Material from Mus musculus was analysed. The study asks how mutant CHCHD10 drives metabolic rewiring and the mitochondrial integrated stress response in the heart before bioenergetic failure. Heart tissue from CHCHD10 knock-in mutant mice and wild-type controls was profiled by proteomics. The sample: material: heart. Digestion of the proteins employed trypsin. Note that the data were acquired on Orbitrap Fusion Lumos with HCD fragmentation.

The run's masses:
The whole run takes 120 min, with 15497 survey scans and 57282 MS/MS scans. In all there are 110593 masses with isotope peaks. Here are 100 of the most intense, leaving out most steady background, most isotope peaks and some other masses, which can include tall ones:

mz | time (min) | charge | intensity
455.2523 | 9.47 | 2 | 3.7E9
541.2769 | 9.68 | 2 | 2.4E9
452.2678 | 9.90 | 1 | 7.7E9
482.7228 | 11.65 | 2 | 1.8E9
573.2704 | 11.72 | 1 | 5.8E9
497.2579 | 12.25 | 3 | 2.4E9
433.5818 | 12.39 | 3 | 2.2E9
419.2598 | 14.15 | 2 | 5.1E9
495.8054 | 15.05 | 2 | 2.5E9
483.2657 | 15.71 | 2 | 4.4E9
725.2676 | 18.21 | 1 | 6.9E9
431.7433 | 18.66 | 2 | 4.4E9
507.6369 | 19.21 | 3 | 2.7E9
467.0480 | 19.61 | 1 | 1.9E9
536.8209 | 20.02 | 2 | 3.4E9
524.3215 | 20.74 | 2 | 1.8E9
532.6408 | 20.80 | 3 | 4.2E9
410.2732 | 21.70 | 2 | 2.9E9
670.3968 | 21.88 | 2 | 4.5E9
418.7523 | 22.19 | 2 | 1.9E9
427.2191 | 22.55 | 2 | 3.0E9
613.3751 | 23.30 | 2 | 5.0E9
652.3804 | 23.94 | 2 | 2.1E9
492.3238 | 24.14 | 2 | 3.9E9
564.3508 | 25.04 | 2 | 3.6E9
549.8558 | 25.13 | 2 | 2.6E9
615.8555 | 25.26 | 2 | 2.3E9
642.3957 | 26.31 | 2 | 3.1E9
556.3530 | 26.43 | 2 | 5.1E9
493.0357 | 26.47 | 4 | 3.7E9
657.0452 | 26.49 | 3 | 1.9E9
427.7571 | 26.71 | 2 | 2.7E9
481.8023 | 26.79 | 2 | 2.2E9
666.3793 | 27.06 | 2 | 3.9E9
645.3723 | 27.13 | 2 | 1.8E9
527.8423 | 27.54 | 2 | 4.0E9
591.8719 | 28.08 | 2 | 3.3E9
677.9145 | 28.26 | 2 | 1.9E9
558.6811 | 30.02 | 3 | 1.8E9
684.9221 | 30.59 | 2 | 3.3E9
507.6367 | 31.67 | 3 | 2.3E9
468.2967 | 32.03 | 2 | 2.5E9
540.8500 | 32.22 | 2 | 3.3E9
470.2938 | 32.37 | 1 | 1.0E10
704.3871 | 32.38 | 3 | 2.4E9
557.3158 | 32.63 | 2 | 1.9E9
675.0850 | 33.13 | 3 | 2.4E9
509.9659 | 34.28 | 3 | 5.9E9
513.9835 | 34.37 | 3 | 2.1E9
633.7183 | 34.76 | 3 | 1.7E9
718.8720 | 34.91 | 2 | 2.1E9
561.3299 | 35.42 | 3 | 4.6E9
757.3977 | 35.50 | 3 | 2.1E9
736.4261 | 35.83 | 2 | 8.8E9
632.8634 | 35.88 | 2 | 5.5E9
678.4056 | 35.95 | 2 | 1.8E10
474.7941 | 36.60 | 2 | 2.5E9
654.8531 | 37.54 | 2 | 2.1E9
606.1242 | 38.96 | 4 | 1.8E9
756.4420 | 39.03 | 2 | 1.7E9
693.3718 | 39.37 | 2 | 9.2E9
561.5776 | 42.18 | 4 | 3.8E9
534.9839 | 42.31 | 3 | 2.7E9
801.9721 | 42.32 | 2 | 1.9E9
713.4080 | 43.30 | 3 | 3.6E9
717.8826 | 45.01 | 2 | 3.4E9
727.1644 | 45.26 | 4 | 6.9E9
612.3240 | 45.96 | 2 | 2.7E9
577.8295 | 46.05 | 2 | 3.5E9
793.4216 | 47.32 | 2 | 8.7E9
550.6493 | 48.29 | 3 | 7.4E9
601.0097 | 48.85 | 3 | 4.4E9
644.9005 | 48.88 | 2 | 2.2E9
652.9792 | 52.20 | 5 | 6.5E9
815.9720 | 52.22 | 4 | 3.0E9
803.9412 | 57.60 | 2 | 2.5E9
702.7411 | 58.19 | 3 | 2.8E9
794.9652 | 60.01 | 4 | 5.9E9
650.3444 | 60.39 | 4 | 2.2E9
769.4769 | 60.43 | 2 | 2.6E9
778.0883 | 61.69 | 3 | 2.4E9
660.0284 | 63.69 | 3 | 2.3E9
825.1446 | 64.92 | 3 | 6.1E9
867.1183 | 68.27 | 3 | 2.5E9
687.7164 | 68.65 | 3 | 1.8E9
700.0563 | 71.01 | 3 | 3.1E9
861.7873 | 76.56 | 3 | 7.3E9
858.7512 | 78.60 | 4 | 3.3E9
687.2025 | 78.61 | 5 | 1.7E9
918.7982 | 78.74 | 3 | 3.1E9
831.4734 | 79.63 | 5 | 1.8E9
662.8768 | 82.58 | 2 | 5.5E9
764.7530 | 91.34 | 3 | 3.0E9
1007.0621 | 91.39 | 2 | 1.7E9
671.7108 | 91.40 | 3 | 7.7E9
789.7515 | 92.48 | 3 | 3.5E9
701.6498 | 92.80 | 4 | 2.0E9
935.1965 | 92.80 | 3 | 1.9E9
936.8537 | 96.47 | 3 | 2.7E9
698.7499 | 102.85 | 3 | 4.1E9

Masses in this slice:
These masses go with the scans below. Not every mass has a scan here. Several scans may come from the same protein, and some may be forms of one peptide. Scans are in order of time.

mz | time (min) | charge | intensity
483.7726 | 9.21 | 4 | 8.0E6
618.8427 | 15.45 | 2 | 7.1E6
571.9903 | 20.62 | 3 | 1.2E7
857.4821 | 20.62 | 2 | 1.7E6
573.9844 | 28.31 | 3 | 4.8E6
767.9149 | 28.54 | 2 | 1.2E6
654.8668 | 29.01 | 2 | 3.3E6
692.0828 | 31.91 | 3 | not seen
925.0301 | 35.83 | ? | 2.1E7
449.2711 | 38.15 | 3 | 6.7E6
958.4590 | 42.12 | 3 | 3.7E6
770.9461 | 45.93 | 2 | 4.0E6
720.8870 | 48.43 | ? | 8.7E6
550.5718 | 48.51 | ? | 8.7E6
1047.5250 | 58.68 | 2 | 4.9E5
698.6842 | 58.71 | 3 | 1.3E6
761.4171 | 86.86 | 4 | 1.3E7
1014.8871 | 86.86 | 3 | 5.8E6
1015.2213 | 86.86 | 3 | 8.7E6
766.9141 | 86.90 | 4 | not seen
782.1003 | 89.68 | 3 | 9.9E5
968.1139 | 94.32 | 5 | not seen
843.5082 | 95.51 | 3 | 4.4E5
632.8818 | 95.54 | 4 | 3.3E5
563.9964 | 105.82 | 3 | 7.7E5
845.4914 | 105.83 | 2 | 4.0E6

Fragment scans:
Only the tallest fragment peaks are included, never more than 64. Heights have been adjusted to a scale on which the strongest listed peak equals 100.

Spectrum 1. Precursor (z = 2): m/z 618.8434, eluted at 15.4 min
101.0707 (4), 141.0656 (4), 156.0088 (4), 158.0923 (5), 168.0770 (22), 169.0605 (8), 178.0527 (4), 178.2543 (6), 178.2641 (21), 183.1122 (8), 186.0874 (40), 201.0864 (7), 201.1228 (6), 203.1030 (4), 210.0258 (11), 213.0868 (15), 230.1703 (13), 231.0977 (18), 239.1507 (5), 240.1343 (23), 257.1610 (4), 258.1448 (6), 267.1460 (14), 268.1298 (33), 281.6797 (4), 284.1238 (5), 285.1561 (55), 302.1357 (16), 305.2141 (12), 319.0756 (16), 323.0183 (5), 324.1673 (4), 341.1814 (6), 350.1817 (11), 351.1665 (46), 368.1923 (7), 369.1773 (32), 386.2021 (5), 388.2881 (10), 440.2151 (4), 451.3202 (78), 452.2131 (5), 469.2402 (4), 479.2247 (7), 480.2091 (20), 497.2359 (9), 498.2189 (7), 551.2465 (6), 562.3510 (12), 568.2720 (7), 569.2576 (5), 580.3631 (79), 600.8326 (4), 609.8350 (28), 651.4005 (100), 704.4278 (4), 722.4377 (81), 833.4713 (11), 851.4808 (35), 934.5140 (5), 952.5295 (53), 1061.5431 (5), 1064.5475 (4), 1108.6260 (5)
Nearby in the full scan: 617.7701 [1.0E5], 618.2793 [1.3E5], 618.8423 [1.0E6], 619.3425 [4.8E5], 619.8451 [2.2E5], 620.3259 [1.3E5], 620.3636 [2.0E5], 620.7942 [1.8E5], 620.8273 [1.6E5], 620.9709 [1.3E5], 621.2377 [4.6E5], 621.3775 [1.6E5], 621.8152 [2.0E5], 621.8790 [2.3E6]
Candidates:
  QGVTEAAEK[TMTpro] (99%)
Protein: Beta-synuclein (Sncb, Q91ZZ3) (or a close relative)
Marked peaks: 651.40 y3, 722.44 y4, 580.36 y2, 451.32 y1, 285.16 b3, 952.53 y6, 186.09 b2, 851.48 y5, 268.13 b3-NH3, 369.18 b4-NH3, 609.84 precursor-H2O 2+, 240.13 GVT-H2O internal, 168.08 b2-H2O, 231.10 TE internal, 302.14 TEA internal, 213.09 TE-H2O internal, 267.15 b3-H2O, 562.35 y2-H2O, 305.21 intact tag, 833.47 y5-H2O, 497.24 b5-H2O, 169.06 b2-NH3, 183.11 VT-H2O internal, 368.19 b4-H2O, 498.22 b5-NH3, 568.27 b6-H2O, 201.09 EA internal, 258.14 GVT internal, 201.12 VT internal, 158.09 a2, 284.12 TEA-H2O internal, 569.26 b6-NH3, 386.20 b4, 934.51 y6-H2O, 1108.63 y8, 257.16 a3, 101.07 a1, 704.43 y4-H2O, 203.10 TE-CO internal

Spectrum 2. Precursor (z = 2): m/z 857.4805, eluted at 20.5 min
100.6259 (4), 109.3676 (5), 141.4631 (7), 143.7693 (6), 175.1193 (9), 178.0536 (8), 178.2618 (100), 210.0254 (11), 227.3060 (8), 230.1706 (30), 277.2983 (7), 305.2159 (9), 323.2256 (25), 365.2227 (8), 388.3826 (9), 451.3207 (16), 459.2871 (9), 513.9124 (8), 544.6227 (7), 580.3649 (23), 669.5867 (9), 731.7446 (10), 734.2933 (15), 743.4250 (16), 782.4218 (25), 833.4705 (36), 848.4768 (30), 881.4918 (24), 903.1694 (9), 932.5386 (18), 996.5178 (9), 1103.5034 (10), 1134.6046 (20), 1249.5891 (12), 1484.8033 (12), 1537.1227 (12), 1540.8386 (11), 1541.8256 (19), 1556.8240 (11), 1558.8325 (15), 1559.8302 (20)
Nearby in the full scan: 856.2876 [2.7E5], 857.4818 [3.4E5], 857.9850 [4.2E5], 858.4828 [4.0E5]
Candidates:
  EVGK[TMTpro]DVSDEK[TMTpro] (99%)
Protein: Citrate synthase, mitochondrial (Cs, Q9CZU6)
Marked peaks: 833.47 b5, 848.48 precursor-H2O 2+, 782.42 y4, 881.49 y5, 580.36 y2, 1134.60 b8, 932.54 b6, 743.43 y8 2+, 451.32 y1, 996.52 y6, 305.22 intact tag

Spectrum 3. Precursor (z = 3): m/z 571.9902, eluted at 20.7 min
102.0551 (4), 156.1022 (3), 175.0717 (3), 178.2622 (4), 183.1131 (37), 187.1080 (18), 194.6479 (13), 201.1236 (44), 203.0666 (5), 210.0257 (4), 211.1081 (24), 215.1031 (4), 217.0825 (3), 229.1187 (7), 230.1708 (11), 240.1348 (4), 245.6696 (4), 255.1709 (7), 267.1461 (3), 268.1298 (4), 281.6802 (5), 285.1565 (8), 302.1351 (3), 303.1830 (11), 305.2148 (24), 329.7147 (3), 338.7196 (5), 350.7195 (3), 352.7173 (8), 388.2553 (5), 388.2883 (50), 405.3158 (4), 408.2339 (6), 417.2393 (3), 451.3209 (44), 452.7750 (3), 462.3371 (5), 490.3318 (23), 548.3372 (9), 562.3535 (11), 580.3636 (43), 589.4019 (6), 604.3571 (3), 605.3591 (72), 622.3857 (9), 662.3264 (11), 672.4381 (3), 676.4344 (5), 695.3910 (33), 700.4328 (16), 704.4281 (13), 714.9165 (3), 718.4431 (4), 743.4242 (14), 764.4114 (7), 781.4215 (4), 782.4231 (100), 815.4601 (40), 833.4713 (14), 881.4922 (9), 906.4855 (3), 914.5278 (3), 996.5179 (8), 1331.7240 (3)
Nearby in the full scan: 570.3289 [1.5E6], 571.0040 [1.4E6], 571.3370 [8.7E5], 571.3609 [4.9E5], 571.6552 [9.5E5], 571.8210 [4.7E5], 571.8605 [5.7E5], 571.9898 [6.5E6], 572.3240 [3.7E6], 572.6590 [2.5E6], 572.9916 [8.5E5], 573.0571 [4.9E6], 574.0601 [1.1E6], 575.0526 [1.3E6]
Same neutral mass as scan 2, in a different charge state and at about the same time. The peaks in common include that scan's b5, y1, y2, y4, y5, y6 and y8 2+.
Candidates:
  EVGK[TMTpro]DVSDEK[TMTpro] (99%)
Protein: Citrate synthase, mitochondrial (Cs, Q9CZU6)
Marked peaks: 782.42 y4, 605.36 GK[TMTpro]D internal, 451.32 y1, 201.12 a2, 580.36 y2, 815.46 b5-H2O, 695.39 y3, 305.21 intact tag, 211.11 b2-H2O, 490.33 GK[TMTpro] internal, 187.11 VS internal, 700.43 b4-H2O, 743.42 y8 2+, 833.47 b5, 704.43 VGK[TMTpro]D internal, 562.35 y2-H2O, 548.34 K[TMTpro]D internal, 881.49 y5, 996.52 y6, 764.41 y4-H2O, 229.12 b2, 408.23 b5-H2O 2+, 589.40 VGK[TMTpro] internal, 462.34 GK[TMTpro]-CO internal, 281.68 y2-H2O 2+, 203.07 SD internal, 215.10 DV internal, 102.06 a1, 718.44 b4, 268.13 b3-H2O, 175.07 SD-CO internal, 302.14 DVS internal, 417.24 b5 2+, 350.72 b4-H2O 2+, 914.53 b6-H2O, 714.92 y7 2+

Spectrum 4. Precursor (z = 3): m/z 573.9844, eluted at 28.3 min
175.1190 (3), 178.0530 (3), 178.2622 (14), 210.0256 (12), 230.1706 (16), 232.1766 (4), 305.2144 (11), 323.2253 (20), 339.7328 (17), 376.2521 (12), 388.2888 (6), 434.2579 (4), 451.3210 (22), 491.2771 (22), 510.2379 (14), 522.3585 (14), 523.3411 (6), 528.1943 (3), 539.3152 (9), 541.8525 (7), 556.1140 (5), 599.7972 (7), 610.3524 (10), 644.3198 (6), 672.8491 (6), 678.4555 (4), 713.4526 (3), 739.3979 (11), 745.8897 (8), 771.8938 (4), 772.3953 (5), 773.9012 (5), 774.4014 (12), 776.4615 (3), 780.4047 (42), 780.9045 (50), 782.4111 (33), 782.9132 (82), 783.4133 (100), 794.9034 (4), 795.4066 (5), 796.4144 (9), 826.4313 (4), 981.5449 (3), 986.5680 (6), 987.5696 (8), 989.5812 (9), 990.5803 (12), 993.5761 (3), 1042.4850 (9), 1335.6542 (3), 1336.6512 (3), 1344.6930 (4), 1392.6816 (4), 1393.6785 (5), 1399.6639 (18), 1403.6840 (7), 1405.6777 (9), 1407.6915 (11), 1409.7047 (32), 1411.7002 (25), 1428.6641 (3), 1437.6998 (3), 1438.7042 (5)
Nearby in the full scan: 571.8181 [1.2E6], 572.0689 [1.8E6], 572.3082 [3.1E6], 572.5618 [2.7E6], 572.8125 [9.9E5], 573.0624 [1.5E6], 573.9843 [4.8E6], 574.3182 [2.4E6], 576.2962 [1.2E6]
Candidates:
  [TMTpro]-AYAEGMN[Deamidated]RAK[TMTpro] (99%)
Protein: Citrate synthase, mitochondrial (Cs, Q9CZU6)
Marked peaks: 491.28 y6 2+, 451.32 y1, 339.73 y3 2+, 522.36 y2, 376.25 b1, 739.40 b4, 305.21 intact tag, 610.35 b3, 796.41 b5, 1042.49 b7, 539.32 b2, 599.80 b8 2+, 672.85 y9 2+, 1344.69 y9, 678.46 y3, 981.54 y6, 776.46 y4-NH3

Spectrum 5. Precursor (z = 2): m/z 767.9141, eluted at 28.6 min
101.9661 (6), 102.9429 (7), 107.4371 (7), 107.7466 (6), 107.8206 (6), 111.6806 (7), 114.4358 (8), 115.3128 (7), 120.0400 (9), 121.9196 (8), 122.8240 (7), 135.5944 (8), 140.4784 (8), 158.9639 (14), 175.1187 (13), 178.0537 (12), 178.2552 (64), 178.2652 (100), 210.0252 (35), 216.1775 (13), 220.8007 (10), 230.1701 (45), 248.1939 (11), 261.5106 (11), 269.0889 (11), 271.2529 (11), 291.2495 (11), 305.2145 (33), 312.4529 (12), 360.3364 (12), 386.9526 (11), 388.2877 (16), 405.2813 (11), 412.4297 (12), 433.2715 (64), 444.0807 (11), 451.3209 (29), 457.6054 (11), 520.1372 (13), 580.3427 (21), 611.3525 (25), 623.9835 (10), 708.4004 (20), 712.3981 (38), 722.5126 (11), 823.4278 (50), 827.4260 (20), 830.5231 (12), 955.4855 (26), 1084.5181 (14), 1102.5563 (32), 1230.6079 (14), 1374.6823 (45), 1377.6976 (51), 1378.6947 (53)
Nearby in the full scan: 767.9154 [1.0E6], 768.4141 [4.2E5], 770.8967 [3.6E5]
Candidates:
  [TMTpro]-QFQDTC[Carbamidomethyl]K[TMTpro] (99%)
Protein: Serine/threonine-protein kinase TAO1 (Taok1, Q5F2E8) (or a close relative)
Marked peaks: 433.27 b1, 823.43 b4, 712.40 y3, 305.21 intact tag, 1102.56 y6, 451.32 y1, 955.49 y5, 611.35 y2, 580.34 b2, 827.43 y4, 708.40 b3, 405.28 a1

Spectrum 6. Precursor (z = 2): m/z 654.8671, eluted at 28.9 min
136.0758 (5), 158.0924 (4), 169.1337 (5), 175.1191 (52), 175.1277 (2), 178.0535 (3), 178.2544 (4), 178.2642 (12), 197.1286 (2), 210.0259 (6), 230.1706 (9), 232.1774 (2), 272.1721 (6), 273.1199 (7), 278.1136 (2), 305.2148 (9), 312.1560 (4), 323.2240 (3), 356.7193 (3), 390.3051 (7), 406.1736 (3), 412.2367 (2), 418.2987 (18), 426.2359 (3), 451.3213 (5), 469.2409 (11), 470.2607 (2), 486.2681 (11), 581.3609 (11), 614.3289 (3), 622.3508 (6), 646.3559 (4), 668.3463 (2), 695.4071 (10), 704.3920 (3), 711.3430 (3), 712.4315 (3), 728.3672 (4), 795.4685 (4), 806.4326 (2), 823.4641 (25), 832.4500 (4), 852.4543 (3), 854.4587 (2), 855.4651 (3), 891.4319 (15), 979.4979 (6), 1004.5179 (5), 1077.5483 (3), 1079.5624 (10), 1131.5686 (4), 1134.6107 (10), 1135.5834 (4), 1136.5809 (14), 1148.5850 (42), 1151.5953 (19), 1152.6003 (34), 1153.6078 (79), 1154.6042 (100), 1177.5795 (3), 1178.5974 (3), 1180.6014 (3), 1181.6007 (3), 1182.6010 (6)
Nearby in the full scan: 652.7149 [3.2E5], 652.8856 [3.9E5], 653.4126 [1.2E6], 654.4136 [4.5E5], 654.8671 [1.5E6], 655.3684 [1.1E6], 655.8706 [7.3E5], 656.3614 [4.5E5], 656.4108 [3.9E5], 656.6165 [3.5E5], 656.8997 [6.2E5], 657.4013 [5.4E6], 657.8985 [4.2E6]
Candidates:
  [TMTpro]-LYNQPVDR (99%)
Protein: Solute carrier family 25 member 34 (Slc25a34, A2ADF7)
Marked peaks: 175.12 y1, 823.46 b4, 418.30 b1, 891.43 y7, 486.27 y4, 581.36 b2, 469.24 y4-NH3, 695.41 b3, 1134.61 b7, 305.21 intact tag, 273.12 y2-NH3, 390.31 a1, 136.08 imm Y, 795.47 a4, 158.09 y1-NH3, 312.16 PVD internal, 728.37 y6, 646.36 precursor-NH3 2+, 614.33 y5, 406.17 YNQ internal, 711.34 y6-NH3, 806.43 b4-NH3

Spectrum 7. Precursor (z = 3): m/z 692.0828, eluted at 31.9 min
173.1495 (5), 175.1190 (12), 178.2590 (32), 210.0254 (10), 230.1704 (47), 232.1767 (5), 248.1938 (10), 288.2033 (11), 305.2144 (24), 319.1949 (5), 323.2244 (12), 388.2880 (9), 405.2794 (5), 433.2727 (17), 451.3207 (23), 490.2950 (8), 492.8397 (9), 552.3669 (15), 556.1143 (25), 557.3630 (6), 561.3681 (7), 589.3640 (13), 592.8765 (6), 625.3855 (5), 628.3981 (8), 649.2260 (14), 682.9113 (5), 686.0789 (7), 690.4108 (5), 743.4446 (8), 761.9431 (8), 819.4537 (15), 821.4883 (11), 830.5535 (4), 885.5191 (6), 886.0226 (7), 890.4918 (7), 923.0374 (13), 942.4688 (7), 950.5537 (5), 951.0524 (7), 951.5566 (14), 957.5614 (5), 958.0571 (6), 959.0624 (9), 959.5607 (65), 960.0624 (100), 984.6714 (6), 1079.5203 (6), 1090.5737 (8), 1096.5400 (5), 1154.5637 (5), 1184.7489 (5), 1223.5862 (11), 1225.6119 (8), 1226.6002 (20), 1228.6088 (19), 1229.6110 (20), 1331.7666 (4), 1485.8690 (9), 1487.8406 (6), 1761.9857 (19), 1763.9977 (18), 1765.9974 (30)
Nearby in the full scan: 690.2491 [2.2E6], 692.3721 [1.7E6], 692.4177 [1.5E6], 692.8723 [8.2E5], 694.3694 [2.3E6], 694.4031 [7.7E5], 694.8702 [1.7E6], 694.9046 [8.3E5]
Candidates:
  [TMTpro]-QGVTEAAEK[TMTpro]TK[TMTpro] (99%)
Protein: Beta-synuclein (Sncb, Q91ZZ3) (or a close relative)
Marked peaks: 305.21 intact tag, 451.32 y1, 433.27 b1, 552.37 y2, 819.45 b5, 589.36 b3, 821.49 y10 2+, 1485.87 y8, 492.84 y3 2+, 490.30 b2, 761.94 b9 2+, 628.40 y6 2+, 1090.57 b8, 743.44 y8 2+, 890.49 b6, 686.08 precursor-H2O 3+, 561.37 a3, 557.36 y4 2+, 984.67 y3, 592.88 y5 2+, 405.28 a1, 1184.75 y5, 690.41 b4

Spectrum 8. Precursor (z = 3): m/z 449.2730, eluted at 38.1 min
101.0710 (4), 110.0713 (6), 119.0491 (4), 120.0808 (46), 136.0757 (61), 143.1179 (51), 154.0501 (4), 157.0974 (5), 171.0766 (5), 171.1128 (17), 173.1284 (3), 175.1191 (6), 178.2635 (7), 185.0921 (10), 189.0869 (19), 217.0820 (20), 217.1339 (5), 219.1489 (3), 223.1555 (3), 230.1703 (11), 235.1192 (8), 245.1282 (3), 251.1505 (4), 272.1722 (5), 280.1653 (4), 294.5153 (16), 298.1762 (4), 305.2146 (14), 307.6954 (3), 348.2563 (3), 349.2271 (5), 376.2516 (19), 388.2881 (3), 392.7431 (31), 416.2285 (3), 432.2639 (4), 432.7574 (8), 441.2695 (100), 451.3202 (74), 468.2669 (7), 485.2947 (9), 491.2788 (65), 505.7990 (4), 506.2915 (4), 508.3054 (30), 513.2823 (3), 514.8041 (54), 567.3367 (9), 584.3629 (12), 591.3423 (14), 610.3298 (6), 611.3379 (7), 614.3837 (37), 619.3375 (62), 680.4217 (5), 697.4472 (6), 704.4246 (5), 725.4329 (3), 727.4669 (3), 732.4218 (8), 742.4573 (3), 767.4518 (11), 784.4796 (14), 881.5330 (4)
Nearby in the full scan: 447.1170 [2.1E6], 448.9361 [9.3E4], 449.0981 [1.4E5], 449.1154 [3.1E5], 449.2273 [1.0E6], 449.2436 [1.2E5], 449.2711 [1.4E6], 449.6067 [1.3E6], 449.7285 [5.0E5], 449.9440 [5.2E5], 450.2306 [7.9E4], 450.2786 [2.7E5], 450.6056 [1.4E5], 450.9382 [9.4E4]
Candidates: unknown

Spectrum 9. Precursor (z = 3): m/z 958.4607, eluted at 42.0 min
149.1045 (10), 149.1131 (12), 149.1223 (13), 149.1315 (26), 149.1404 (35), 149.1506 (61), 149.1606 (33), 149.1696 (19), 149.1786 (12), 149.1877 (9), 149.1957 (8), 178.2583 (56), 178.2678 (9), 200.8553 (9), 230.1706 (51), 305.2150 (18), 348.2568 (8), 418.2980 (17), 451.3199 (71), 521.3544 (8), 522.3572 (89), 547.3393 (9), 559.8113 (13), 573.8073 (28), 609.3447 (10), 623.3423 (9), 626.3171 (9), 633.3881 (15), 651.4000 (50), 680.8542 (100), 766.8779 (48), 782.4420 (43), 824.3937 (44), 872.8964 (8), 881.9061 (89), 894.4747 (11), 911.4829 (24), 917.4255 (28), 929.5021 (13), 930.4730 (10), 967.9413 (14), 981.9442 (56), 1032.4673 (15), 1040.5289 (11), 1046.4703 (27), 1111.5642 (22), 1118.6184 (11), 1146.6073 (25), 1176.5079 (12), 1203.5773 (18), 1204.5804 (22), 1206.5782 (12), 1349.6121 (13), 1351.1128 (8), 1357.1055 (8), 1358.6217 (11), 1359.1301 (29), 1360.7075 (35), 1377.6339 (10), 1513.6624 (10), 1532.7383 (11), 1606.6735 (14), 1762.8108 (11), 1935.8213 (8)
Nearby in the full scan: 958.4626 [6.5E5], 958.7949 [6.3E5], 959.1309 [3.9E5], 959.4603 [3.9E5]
Candidates:
  [TMTpro]-LERENAEVDGDDDAEEMEAK[TMTpro] (99%)
Protein: Eukaryotic translation initiation factor 2 subunit 1 (Eif2s1, Q6ZWX6)
Marked peaks: 680.85 b9 2+, 881.91 b13 2+, 522.36 y2, 451.32 y1, 981.94 b15 2+, 651.40 y3, 766.88 b11 2+, 824.39 b12 2+, 782.44 y4, 1360.71 b9, 573.81 b7 2+, 917.43 b14 2+, 1046.47 b16 2+, 1146.61 b7, 911.48 y5, 1111.56 y7, 305.22 intact tag, 418.30 b1, 633.39 y3-H2O, 929.50 b5-NH3, 1176.51 b18 2+, 1118.62 a7, 1040.53 y6, 1532.74 b11, 1762.81 b13, 1513.66 y11, 623.34 b8 2+, 547.34 b2, 872.90 b13-H2O 2+

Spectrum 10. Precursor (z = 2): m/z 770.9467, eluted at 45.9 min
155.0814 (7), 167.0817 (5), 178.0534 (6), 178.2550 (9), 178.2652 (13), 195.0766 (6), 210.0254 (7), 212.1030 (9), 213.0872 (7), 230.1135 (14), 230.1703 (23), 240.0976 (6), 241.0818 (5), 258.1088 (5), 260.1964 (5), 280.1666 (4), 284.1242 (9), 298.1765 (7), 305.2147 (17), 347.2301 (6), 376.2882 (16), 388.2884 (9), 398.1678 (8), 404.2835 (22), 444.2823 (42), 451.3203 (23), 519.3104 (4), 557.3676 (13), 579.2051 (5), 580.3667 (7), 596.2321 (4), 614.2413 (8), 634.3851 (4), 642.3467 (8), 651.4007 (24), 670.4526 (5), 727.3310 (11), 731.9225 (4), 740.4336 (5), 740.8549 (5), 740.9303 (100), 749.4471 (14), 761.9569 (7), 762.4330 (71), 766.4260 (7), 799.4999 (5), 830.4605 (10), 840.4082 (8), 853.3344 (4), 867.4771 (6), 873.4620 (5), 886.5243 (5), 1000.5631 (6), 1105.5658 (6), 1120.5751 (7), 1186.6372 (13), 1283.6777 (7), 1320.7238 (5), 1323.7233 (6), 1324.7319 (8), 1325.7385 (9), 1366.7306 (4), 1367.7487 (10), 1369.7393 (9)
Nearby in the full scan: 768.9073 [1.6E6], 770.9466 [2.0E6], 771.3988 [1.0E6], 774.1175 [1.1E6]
Candidates:
  [TMTpro]-SLAQADAEK[TMTpro] (40%)
  [TMTpro]-ISEQQAEK[TMTpro] (20%)
More than one peptide fits the precursor and some of the fragments.
Marked peaks (top candidate): 762.43 precursor-NH3 2+, 651.40 y3, 451.32 y1, 305.21 intact tag, 580.37 y2, 766.43 y4, 873.46 b6-NH3, 634.39 y3-NH3

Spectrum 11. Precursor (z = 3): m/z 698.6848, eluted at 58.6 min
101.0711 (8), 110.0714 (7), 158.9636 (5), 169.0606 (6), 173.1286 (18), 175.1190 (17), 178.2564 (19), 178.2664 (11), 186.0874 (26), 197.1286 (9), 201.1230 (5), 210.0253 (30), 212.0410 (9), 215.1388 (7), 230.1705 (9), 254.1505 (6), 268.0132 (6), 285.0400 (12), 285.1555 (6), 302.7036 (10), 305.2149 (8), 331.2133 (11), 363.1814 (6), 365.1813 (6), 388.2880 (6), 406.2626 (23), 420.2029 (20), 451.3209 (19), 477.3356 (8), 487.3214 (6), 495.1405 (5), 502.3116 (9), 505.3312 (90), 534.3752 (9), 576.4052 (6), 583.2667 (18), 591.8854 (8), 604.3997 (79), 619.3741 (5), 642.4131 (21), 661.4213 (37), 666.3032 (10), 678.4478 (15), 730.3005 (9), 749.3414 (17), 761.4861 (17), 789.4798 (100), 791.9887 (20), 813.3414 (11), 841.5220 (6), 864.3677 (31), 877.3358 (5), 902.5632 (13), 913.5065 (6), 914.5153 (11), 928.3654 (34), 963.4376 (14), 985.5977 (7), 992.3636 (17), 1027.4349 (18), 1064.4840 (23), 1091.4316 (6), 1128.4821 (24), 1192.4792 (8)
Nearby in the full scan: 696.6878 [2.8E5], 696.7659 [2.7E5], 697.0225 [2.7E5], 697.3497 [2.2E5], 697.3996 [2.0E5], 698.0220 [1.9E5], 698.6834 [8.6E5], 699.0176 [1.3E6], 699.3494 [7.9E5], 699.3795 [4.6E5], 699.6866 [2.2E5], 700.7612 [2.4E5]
Candidates:
  [TMTpro]-TVVGQITVDM[Oxidation]M[Oxidation]YGGMR (99%)
Protein: Citrate synthase, mitochondrial (Cs, Q9CZU6)
Marked peaks: 789.48 b5, 505.33 b2, 604.40 b3, 661.42 b4, 928.37 y8-CH4SO, 186.09 GQ internal, 1128.48 y10-CH4SO, 406.26 b1, 420.20 y4, 173.13 TV-CO internal, 583.27 y5, 1027.43 y9-CH4SO, 761.49 a5, 992.36 y8, 175.12 y1, 902.56 b6, 813.34 y7-CH4SO, 666.30 y6-CH4SO, 730.30 y6, 197.13 IT-H2O internal, 101.07 imm Q, 305.21 intact tag, 477.34 a2, 1192.48 y10, 215.14 IT internal, 985.60 b7-H2O, 487.32 b2-H2O, 285.16 VGQ internal, 576.41 a3, 1091.43 y9, 363.18 y3, 877.34 y7, 201.12 TV internal

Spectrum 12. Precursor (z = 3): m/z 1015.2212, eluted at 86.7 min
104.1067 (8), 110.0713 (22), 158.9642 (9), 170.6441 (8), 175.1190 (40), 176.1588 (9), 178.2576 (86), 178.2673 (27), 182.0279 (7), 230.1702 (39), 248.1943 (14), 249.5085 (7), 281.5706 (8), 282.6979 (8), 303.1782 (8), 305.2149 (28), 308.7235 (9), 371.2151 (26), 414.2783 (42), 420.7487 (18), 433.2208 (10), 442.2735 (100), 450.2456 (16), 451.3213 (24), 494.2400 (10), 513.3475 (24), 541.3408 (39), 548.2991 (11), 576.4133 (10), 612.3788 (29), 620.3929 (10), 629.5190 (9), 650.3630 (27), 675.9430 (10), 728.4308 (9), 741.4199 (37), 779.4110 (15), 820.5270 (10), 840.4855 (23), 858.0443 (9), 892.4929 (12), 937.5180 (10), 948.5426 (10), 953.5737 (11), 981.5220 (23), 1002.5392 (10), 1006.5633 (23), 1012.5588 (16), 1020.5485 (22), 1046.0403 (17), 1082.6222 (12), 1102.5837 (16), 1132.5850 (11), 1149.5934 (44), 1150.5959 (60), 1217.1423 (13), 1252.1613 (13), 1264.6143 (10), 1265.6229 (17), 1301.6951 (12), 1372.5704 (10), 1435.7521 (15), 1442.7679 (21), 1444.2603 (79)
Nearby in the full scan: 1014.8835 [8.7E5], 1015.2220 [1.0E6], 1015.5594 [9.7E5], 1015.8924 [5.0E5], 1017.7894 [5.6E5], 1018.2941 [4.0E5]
Candidates:
  [TMTpro]-HVAEVLEYTK[TMTpro]DEQLESLFQR at M+1 (85%)
Protein: Eukaryotic translation initiation factor 2 subunit 1 (Eif2s1, Q6ZWX6)
Marked peaks: 442.27 b1, 1150.60 y9 13C, 1149.59 y9, 414.28 a1, 175.12 y1, 541.34 b2, 741.42 b4, 612.38 b3, 305.21 intact tag, 650.36 y5, 371.22 b4 2+, 513.35 a2, 840.49 b5, 110.07 imm H, 1020.55 y8, 420.75 b5 2+, 1265.62 y10 13C, 450.25 y3, 779.41 y6, 1082.62 b7, 892.49 y7, 953.57 b6, 1264.61 y10, 433.22 y3-NH3, 1002.54 y8-H2O, 303.18 y2

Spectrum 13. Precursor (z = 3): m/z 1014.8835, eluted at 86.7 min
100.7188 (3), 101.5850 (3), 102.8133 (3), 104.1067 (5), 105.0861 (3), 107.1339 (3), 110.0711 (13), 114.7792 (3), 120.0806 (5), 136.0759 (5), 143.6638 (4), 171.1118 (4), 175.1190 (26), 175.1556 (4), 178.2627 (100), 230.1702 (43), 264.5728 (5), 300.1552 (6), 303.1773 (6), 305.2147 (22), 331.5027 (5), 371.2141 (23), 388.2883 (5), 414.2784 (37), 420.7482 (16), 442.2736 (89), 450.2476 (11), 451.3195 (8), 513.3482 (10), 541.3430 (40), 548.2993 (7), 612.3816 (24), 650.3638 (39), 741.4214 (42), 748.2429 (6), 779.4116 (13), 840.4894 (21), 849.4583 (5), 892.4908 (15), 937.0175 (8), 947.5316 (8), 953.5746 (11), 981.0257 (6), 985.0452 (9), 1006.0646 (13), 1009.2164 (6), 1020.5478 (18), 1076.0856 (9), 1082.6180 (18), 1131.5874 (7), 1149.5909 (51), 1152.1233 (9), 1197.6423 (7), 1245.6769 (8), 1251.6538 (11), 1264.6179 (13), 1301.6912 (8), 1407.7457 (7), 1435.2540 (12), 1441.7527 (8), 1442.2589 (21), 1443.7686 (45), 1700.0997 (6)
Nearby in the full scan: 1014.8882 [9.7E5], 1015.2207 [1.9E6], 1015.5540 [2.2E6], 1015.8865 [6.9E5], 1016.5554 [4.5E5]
Candidates:
  [TMTpro]-HVAEVLEYTK[TMTpro]DEQLESLFQR (99%)
Protein: Eukaryotic translation initiation factor 2 subunit 1 (Eif2s1, Q6ZWX6)
Marked peaks: 442.27 b1, 1149.59 y9, 741.42 b4, 541.34 b2, 650.36 y5, 414.28 a1, 175.12 y1, 612.38 b3, 371.21 b4 2+, 305.21 intact tag, 840.49 b5, 1020.55 y8, 1082.62 b7, 420.75 b5 2+, 892.49 y7, 779.41 y6, 1264.62 y10, 110.07 imm H, 953.57 b6, 1251.65 y18 2+, 450.25 y3, 513.35 a2, 1076.09 b13 2+, 1245.68 b8, 947.53 b11 2+, 1131.59 y9-H2O, 303.18 y2, 1009.22 precursor-NH3 3+, 981.03 y13 2+, 300.16 VAE internal, 136.08 imm Y, 120.08 imm F, 171.11 VA internal

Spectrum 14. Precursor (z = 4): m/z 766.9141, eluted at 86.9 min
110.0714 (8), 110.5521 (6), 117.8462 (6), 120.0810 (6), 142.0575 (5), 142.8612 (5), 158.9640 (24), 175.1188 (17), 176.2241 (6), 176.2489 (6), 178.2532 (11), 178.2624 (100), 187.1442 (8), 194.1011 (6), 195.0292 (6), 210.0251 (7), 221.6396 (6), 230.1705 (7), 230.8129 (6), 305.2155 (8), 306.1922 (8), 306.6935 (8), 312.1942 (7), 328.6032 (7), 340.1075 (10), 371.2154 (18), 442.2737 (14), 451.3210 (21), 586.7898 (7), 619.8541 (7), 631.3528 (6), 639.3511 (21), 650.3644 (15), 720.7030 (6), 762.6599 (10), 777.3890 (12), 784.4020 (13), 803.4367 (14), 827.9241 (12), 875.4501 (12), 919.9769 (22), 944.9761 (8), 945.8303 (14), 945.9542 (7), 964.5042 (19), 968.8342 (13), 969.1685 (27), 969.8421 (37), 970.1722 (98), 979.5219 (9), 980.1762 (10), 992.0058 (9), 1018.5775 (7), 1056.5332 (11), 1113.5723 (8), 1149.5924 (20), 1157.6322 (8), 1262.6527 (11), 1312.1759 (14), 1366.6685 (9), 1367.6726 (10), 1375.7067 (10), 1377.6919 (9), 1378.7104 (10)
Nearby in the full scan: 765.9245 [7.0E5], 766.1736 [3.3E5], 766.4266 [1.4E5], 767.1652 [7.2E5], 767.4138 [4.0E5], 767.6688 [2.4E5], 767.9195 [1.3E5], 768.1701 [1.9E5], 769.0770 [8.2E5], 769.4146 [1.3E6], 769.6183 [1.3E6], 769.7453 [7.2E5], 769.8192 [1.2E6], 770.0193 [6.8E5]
Candidates:
  [TMTpro]-HVAEVLEYTK[TMTpro]DEQLESLFQR + a sodium ion in place of a proton (+21.982 Da) (site open) (40%)
Protein: Eukaryotic translation initiation factor 2 subunit 1 (Eif2s1, Q6ZWX6), if the peptide is right
Marked peaks: 639.35 b11 3+, 1149.59 y9, 371.22 b4 2+, 175.12 y1, 650.36 y5, 442.27 b1, 1312.18 y19 2+, 1056.53 y14 2+, 1262.65 y18 2+, 762.66 precursor-NH3 4+, 992.01 y13 2+, 306.69 b3 2+, 305.22 intact tag, 110.07 imm H, 120.08 imm F, 221.64 b1 2+

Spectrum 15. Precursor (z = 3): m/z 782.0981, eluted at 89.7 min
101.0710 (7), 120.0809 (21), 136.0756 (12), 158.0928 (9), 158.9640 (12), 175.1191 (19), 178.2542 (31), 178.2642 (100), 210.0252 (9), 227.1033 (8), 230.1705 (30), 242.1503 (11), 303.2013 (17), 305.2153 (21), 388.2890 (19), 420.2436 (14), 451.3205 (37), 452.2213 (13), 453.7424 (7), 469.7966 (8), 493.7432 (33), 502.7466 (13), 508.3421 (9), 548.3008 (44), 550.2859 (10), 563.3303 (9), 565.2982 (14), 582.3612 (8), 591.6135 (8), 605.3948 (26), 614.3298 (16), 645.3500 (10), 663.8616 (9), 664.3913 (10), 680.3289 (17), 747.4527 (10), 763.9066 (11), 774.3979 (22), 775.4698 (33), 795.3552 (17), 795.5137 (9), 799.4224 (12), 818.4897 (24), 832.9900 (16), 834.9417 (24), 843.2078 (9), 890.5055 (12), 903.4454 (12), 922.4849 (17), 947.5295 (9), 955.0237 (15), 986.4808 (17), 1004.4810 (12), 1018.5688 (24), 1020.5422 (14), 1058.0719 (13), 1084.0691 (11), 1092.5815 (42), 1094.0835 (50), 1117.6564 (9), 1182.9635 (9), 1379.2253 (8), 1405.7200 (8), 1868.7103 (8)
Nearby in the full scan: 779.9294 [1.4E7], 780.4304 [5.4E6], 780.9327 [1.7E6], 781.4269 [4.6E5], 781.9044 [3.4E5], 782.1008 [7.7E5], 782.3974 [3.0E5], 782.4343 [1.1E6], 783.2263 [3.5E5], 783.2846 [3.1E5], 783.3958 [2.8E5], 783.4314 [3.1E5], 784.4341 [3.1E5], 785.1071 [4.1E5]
Candidates:
  [TMTpro]-MEDDK[TMTpro]VAEAAIQIFR (99%)
Protein: Sister chromatid cohesion protein PDS5 homolog A (Pds5a, Q6A026)
Marked peaks: 775.47 y11 2+, 834.94 b10 2+, 818.49 y7, 1018.57 y9, 120.08 imm F, 305.22 intact tag, 175.12 y1, 680.33 b3, 795.36 b4, 614.33 b5 2+, 832.99 y12 2+, 955.02 y14 2+, 565.30 b2, 799.42 b9 2+, 890.51 y13 2+, 763.91 b8 2+, 747.45 y6, 947.53 y8, 563.33 y4, 158.09 y1-NH3, 663.86 b6 2+, 101.07 imm Q

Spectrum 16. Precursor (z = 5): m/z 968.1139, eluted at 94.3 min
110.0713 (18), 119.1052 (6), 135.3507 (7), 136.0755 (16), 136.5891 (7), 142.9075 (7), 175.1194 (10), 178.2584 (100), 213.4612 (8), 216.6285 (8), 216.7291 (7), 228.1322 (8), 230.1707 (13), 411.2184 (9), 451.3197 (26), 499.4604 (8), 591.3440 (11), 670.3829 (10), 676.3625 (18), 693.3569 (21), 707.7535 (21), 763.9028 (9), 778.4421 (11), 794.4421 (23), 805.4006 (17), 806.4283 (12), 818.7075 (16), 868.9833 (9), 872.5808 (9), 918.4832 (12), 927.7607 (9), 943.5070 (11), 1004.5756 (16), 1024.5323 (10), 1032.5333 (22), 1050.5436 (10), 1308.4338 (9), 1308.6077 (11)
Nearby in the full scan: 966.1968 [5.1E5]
Candidates:
  [TMTpro]-QMELHPDK[TMTpro]PPILLVAGK[TMTpro]DDMEMC[Carbamidomethyl]ELNLEETGLTR at M+1 (90%)
Protein: Unconventional myosin-VI (Myo6, Q64331)
Marked peaks: 794.44 b8 2+, 1032.53 y9, 707.75 b13 3+, 693.36 b3, 110.07 imm H, 676.36 y6, 805.40 y7, 1004.58 b12 2+, 806.43 b4, 918.48 y8, 778.44 a4, 1308.61 y20 2+, 943.51 b5, 175.12 y1, 228.13 VAG internal

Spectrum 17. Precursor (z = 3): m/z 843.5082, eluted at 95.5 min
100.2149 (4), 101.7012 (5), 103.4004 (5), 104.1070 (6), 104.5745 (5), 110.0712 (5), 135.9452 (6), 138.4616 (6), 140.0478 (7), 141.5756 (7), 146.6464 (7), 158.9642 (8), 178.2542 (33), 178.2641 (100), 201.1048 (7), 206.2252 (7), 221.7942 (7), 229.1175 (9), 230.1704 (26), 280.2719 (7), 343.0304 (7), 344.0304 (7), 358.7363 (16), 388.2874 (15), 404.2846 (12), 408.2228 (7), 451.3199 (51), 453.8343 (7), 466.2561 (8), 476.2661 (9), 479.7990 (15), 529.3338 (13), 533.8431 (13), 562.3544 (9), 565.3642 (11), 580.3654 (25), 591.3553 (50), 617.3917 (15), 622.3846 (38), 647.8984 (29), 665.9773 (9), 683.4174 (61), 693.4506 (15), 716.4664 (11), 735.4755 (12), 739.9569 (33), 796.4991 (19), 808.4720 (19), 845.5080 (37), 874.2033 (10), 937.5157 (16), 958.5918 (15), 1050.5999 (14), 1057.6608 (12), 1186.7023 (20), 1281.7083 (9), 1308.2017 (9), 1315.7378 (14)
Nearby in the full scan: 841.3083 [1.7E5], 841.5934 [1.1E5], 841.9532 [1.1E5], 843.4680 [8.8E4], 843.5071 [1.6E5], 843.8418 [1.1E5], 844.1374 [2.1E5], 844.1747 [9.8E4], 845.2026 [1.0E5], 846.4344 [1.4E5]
Candidates:
  [TMTpro]-TK[TMTpro]LDDLALLEDLEK[TMTpro] (99%)
Protein: Serine/threonine-protein kinase PRP4 homolog (Prp4k, Q61136)
Marked peaks: 683.42 b7 2+, 451.32 y1, 591.36 b5 2+, 739.96 b8 2+, 647.90 b6 2+, 580.37 y2, 796.50 b9 2+, 808.47 y4, 937.52 y5, 693.45 y3, 1050.60 y6, 533.84 b4 2+, 562.35 y2-H2O

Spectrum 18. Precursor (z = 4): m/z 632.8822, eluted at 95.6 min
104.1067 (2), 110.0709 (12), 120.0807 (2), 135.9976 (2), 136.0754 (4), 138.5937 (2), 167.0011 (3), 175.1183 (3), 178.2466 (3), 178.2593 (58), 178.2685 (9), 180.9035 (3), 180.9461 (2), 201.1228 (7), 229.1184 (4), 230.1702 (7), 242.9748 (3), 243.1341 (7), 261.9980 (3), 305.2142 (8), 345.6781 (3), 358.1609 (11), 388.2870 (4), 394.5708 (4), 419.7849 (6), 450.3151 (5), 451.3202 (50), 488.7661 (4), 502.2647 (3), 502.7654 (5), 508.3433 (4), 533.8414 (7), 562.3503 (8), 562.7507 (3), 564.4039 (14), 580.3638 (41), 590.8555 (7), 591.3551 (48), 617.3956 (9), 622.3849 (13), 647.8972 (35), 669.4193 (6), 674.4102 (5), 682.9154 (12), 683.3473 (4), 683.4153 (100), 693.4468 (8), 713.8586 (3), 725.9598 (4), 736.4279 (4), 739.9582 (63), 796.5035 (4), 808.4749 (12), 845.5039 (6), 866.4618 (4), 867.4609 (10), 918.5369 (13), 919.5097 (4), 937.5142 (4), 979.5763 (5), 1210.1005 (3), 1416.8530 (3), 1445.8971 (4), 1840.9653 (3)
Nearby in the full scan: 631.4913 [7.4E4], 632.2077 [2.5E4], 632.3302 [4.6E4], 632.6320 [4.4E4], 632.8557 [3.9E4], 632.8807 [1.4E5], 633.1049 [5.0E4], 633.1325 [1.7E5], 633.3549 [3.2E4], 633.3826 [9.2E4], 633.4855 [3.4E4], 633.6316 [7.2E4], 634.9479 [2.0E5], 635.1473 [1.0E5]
Same neutral mass as scan 17, at another charge and at about the same time. Recurring here: that scan's b7 2+, b8 2+, b9 2+, y1, y2, y3, y4 and y5.
Candidates:
  [TMTpro]-TK[TMTpro]LDDLALLEDLEK[TMTpro] (99%)
Protein: Serine/threonine-protein kinase PRP4 homolog (Prp4k, Q61136)
Marked peaks: 683.42 b7 2+, 739.96 b8 2+, 451.32 y1, 591.36 b5 2+, 580.36 y2, 647.90 b6 2+, 918.54 b11 2+, 808.47 y4, 358.16 LED internal, 693.45 y3, 562.35 y2-H2O, 305.21 intact tag, 243.13 LE internal, 533.84 b4 2+, 201.12 LD-CO internal, 419.78 b2 2+, 674.41 y9 2+, 937.51 y5, 919.51 y5-H2O, 796.50 b9 2+, 229.12 LD internal

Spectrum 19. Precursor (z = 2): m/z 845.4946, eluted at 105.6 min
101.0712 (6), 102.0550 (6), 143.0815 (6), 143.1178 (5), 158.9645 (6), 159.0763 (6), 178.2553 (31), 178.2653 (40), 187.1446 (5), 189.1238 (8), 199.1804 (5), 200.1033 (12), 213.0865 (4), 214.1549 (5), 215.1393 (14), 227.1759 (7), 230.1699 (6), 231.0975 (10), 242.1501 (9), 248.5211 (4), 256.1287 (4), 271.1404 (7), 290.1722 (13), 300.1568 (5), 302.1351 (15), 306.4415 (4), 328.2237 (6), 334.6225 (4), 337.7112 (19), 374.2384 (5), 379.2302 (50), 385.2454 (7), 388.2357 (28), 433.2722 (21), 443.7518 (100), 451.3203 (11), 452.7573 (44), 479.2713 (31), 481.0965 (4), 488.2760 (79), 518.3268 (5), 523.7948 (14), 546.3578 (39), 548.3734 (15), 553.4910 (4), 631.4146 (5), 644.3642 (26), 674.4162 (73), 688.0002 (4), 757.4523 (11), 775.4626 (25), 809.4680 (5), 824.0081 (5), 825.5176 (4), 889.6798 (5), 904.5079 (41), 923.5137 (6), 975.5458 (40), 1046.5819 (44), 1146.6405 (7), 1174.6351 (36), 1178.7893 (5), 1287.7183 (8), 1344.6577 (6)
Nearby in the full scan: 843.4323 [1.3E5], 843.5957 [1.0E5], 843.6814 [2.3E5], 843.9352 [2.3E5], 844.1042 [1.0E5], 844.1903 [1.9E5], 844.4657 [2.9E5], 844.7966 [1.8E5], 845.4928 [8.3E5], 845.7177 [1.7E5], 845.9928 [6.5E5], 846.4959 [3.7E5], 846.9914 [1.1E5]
Candidates:
  [TMTpro]-QIQTEAAQLLTGL (99%)
Protein: Regulator of microtubule dynamics protein 1 (Rmdn1, Q9DCV4)
Marked peaks: 674.42 b3, 1046.58 b7, 904.51 b5, 975.55 b6, 546.36 b2, 1174.64 b8, 775.46 b4, 433.27 b1, 302.14 TEA internal, 290.17 y3, 757.45 b4-H2O, 1287.72 b9, 189.12 y2, 271.14 AAQ internal, 1146.64 a8, 385.25 y4-H2O, 102.06 imm E, 101.07 imm Q, 328.22 LLT internal

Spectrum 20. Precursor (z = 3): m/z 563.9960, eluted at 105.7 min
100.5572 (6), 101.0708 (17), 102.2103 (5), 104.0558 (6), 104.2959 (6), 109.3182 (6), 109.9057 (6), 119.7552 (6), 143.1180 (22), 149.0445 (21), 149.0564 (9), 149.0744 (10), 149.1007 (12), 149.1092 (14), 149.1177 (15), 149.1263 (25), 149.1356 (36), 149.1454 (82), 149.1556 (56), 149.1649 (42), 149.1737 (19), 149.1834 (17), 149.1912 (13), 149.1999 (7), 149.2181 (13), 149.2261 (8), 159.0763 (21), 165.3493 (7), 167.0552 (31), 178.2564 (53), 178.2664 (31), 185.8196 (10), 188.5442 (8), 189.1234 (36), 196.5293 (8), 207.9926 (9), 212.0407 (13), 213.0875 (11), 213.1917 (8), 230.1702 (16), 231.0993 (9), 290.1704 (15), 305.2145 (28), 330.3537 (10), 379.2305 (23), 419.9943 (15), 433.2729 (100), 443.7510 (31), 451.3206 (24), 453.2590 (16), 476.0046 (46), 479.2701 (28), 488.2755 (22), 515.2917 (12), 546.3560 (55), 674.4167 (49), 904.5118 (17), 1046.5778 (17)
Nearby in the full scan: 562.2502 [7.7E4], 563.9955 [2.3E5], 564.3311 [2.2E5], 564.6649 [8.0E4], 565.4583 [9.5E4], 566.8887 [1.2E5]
Same neutral mass as scan 19, at another charge and at about the same time. Recurring here: scan 19's b1, b2, b3, b5, b7, y2 and y3.
Candidates:
  [TMTpro]-QIQTEAAQLLTGL (99%)
Protein: Regulator of microtubule dynamics protein 1 (Rmdn1, Q9DCV4)
Marked peaks: 433.27 b1, 546.36 b2, 674.42 b3, 189.12 y2, 305.21 intact tag, 1046.58 b7, 904.51 b5, 101.07 imm Q, 290.17 y3

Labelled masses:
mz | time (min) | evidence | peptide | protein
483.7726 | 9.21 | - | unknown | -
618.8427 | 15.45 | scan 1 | QGVTEAAEK[TMTpro] | Sncb (or a close relative)
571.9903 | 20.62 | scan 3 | EVGK[TMTpro]DVSDEK[TMTpro] | Cs
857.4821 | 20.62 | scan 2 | EVGK[TMTpro]DVSDEK[TMTpro] | Cs
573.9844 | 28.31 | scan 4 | [TMTpro]-AYAEGMN[Deamidated]RAK[TMTpro] | Cs
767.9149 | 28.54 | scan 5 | [TMTpro]-QFQDTC[Carbamidomethyl]K[TMTpro] | Taok1 (or a close relative)
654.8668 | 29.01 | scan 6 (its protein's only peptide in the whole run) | [TMTpro]-LYNQPVDR | Slc25a34 (rests on one peptide)
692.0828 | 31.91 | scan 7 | [TMTpro]-QGVTEAAEK[TMTpro]TK[TMTpro] | Sncb (or a close relative)
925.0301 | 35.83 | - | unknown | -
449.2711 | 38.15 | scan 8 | unknown | -
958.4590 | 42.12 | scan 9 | [TMTpro]-LERENAEVDGDDDAEEMEAK[TMTpro] | Eif2s1
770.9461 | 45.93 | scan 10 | [TMTpro]-SLAQADAEK[TMTpro] (only a guess) | -
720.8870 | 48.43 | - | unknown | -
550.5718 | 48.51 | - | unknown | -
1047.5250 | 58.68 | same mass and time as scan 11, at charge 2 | [TMTpro]-TVVGQITVDM[Oxidation]M[Oxidation]YGGMR | Cs
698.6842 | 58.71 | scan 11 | [TMTpro]-TVVGQITVDM[Oxidation]M[Oxidation]YGGMR | Cs
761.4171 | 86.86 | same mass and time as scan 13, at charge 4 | [TMTpro]-HVAEVLEYTK[TMTpro]DEQLESLFQR | Eif2s1
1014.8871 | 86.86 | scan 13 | [TMTpro]-HVAEVLEYTK[TMTpro]DEQLESLFQR | Eif2s1
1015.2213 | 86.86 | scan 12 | [TMTpro]-HVAEVLEYTK[TMTpro]DEQLESLFQR at M+1 | Eif2s1
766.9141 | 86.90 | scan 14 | [TMTpro]-HVAEVLEYTK[TMTpro]DEQLESLFQR with a sodium ion in place of a proton (+21.982 Da) (unlocalised) (only a guess) | Eif2s1, if the peptide is right
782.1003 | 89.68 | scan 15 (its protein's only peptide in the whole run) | [TMTpro]-MEDDK[TMTpro]VAEAAIQIFR | Pds5a (rests on one peptide)
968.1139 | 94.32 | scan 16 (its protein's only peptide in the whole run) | [TMTpro]-QMELHPDK[TMTpro]PPILLVAGK[TMTpro]DDMEMC[Carbamidomethyl]ELNLEETGLTR at M+1 | Myo6 (rests on one peptide)
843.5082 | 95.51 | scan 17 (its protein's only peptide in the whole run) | [TMTpro]-TK[TMTpro]LDDLALLEDLEK[TMTpro] | Prp4k (rests on one peptide)
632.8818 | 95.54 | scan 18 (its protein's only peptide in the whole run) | [TMTpro]-TK[TMTpro]LDDLALLEDLEK[TMTpro] | Prp4k (rests on one peptide)
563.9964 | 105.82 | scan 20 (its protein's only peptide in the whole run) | [TMTpro]-QIQTEAAQLLTGL | Rmdn1 (rests on one peptide)
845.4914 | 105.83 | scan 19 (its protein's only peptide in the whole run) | [TMTpro]-QIQTEAAQLLTGL | Rmdn1 (rests on one peptide)

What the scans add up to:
- Scans 1 and 7: 2 peptides of Beta-synuclein (Sncb, Q91ZZ3). These scans cover residues 24-34 of its 133 residues. Each could also come from a close relative.
- Scans 2, 3, 4 and 11: 3 peptides of Citrate synthase, mitochondrial (Cs, Q9CZU6). These scans cover residues 58-73, 184-193 and 318-327 of its 464 residues.
- Scans 9, 12 and 13: 2 peptides of Eukaryotic translation initiation factor 2 subunit 1 (Eif2s1, Q6ZWX6). These scans cover residues 114-133 and 293-312 of its 315 residues. Scan 14 may belong here too.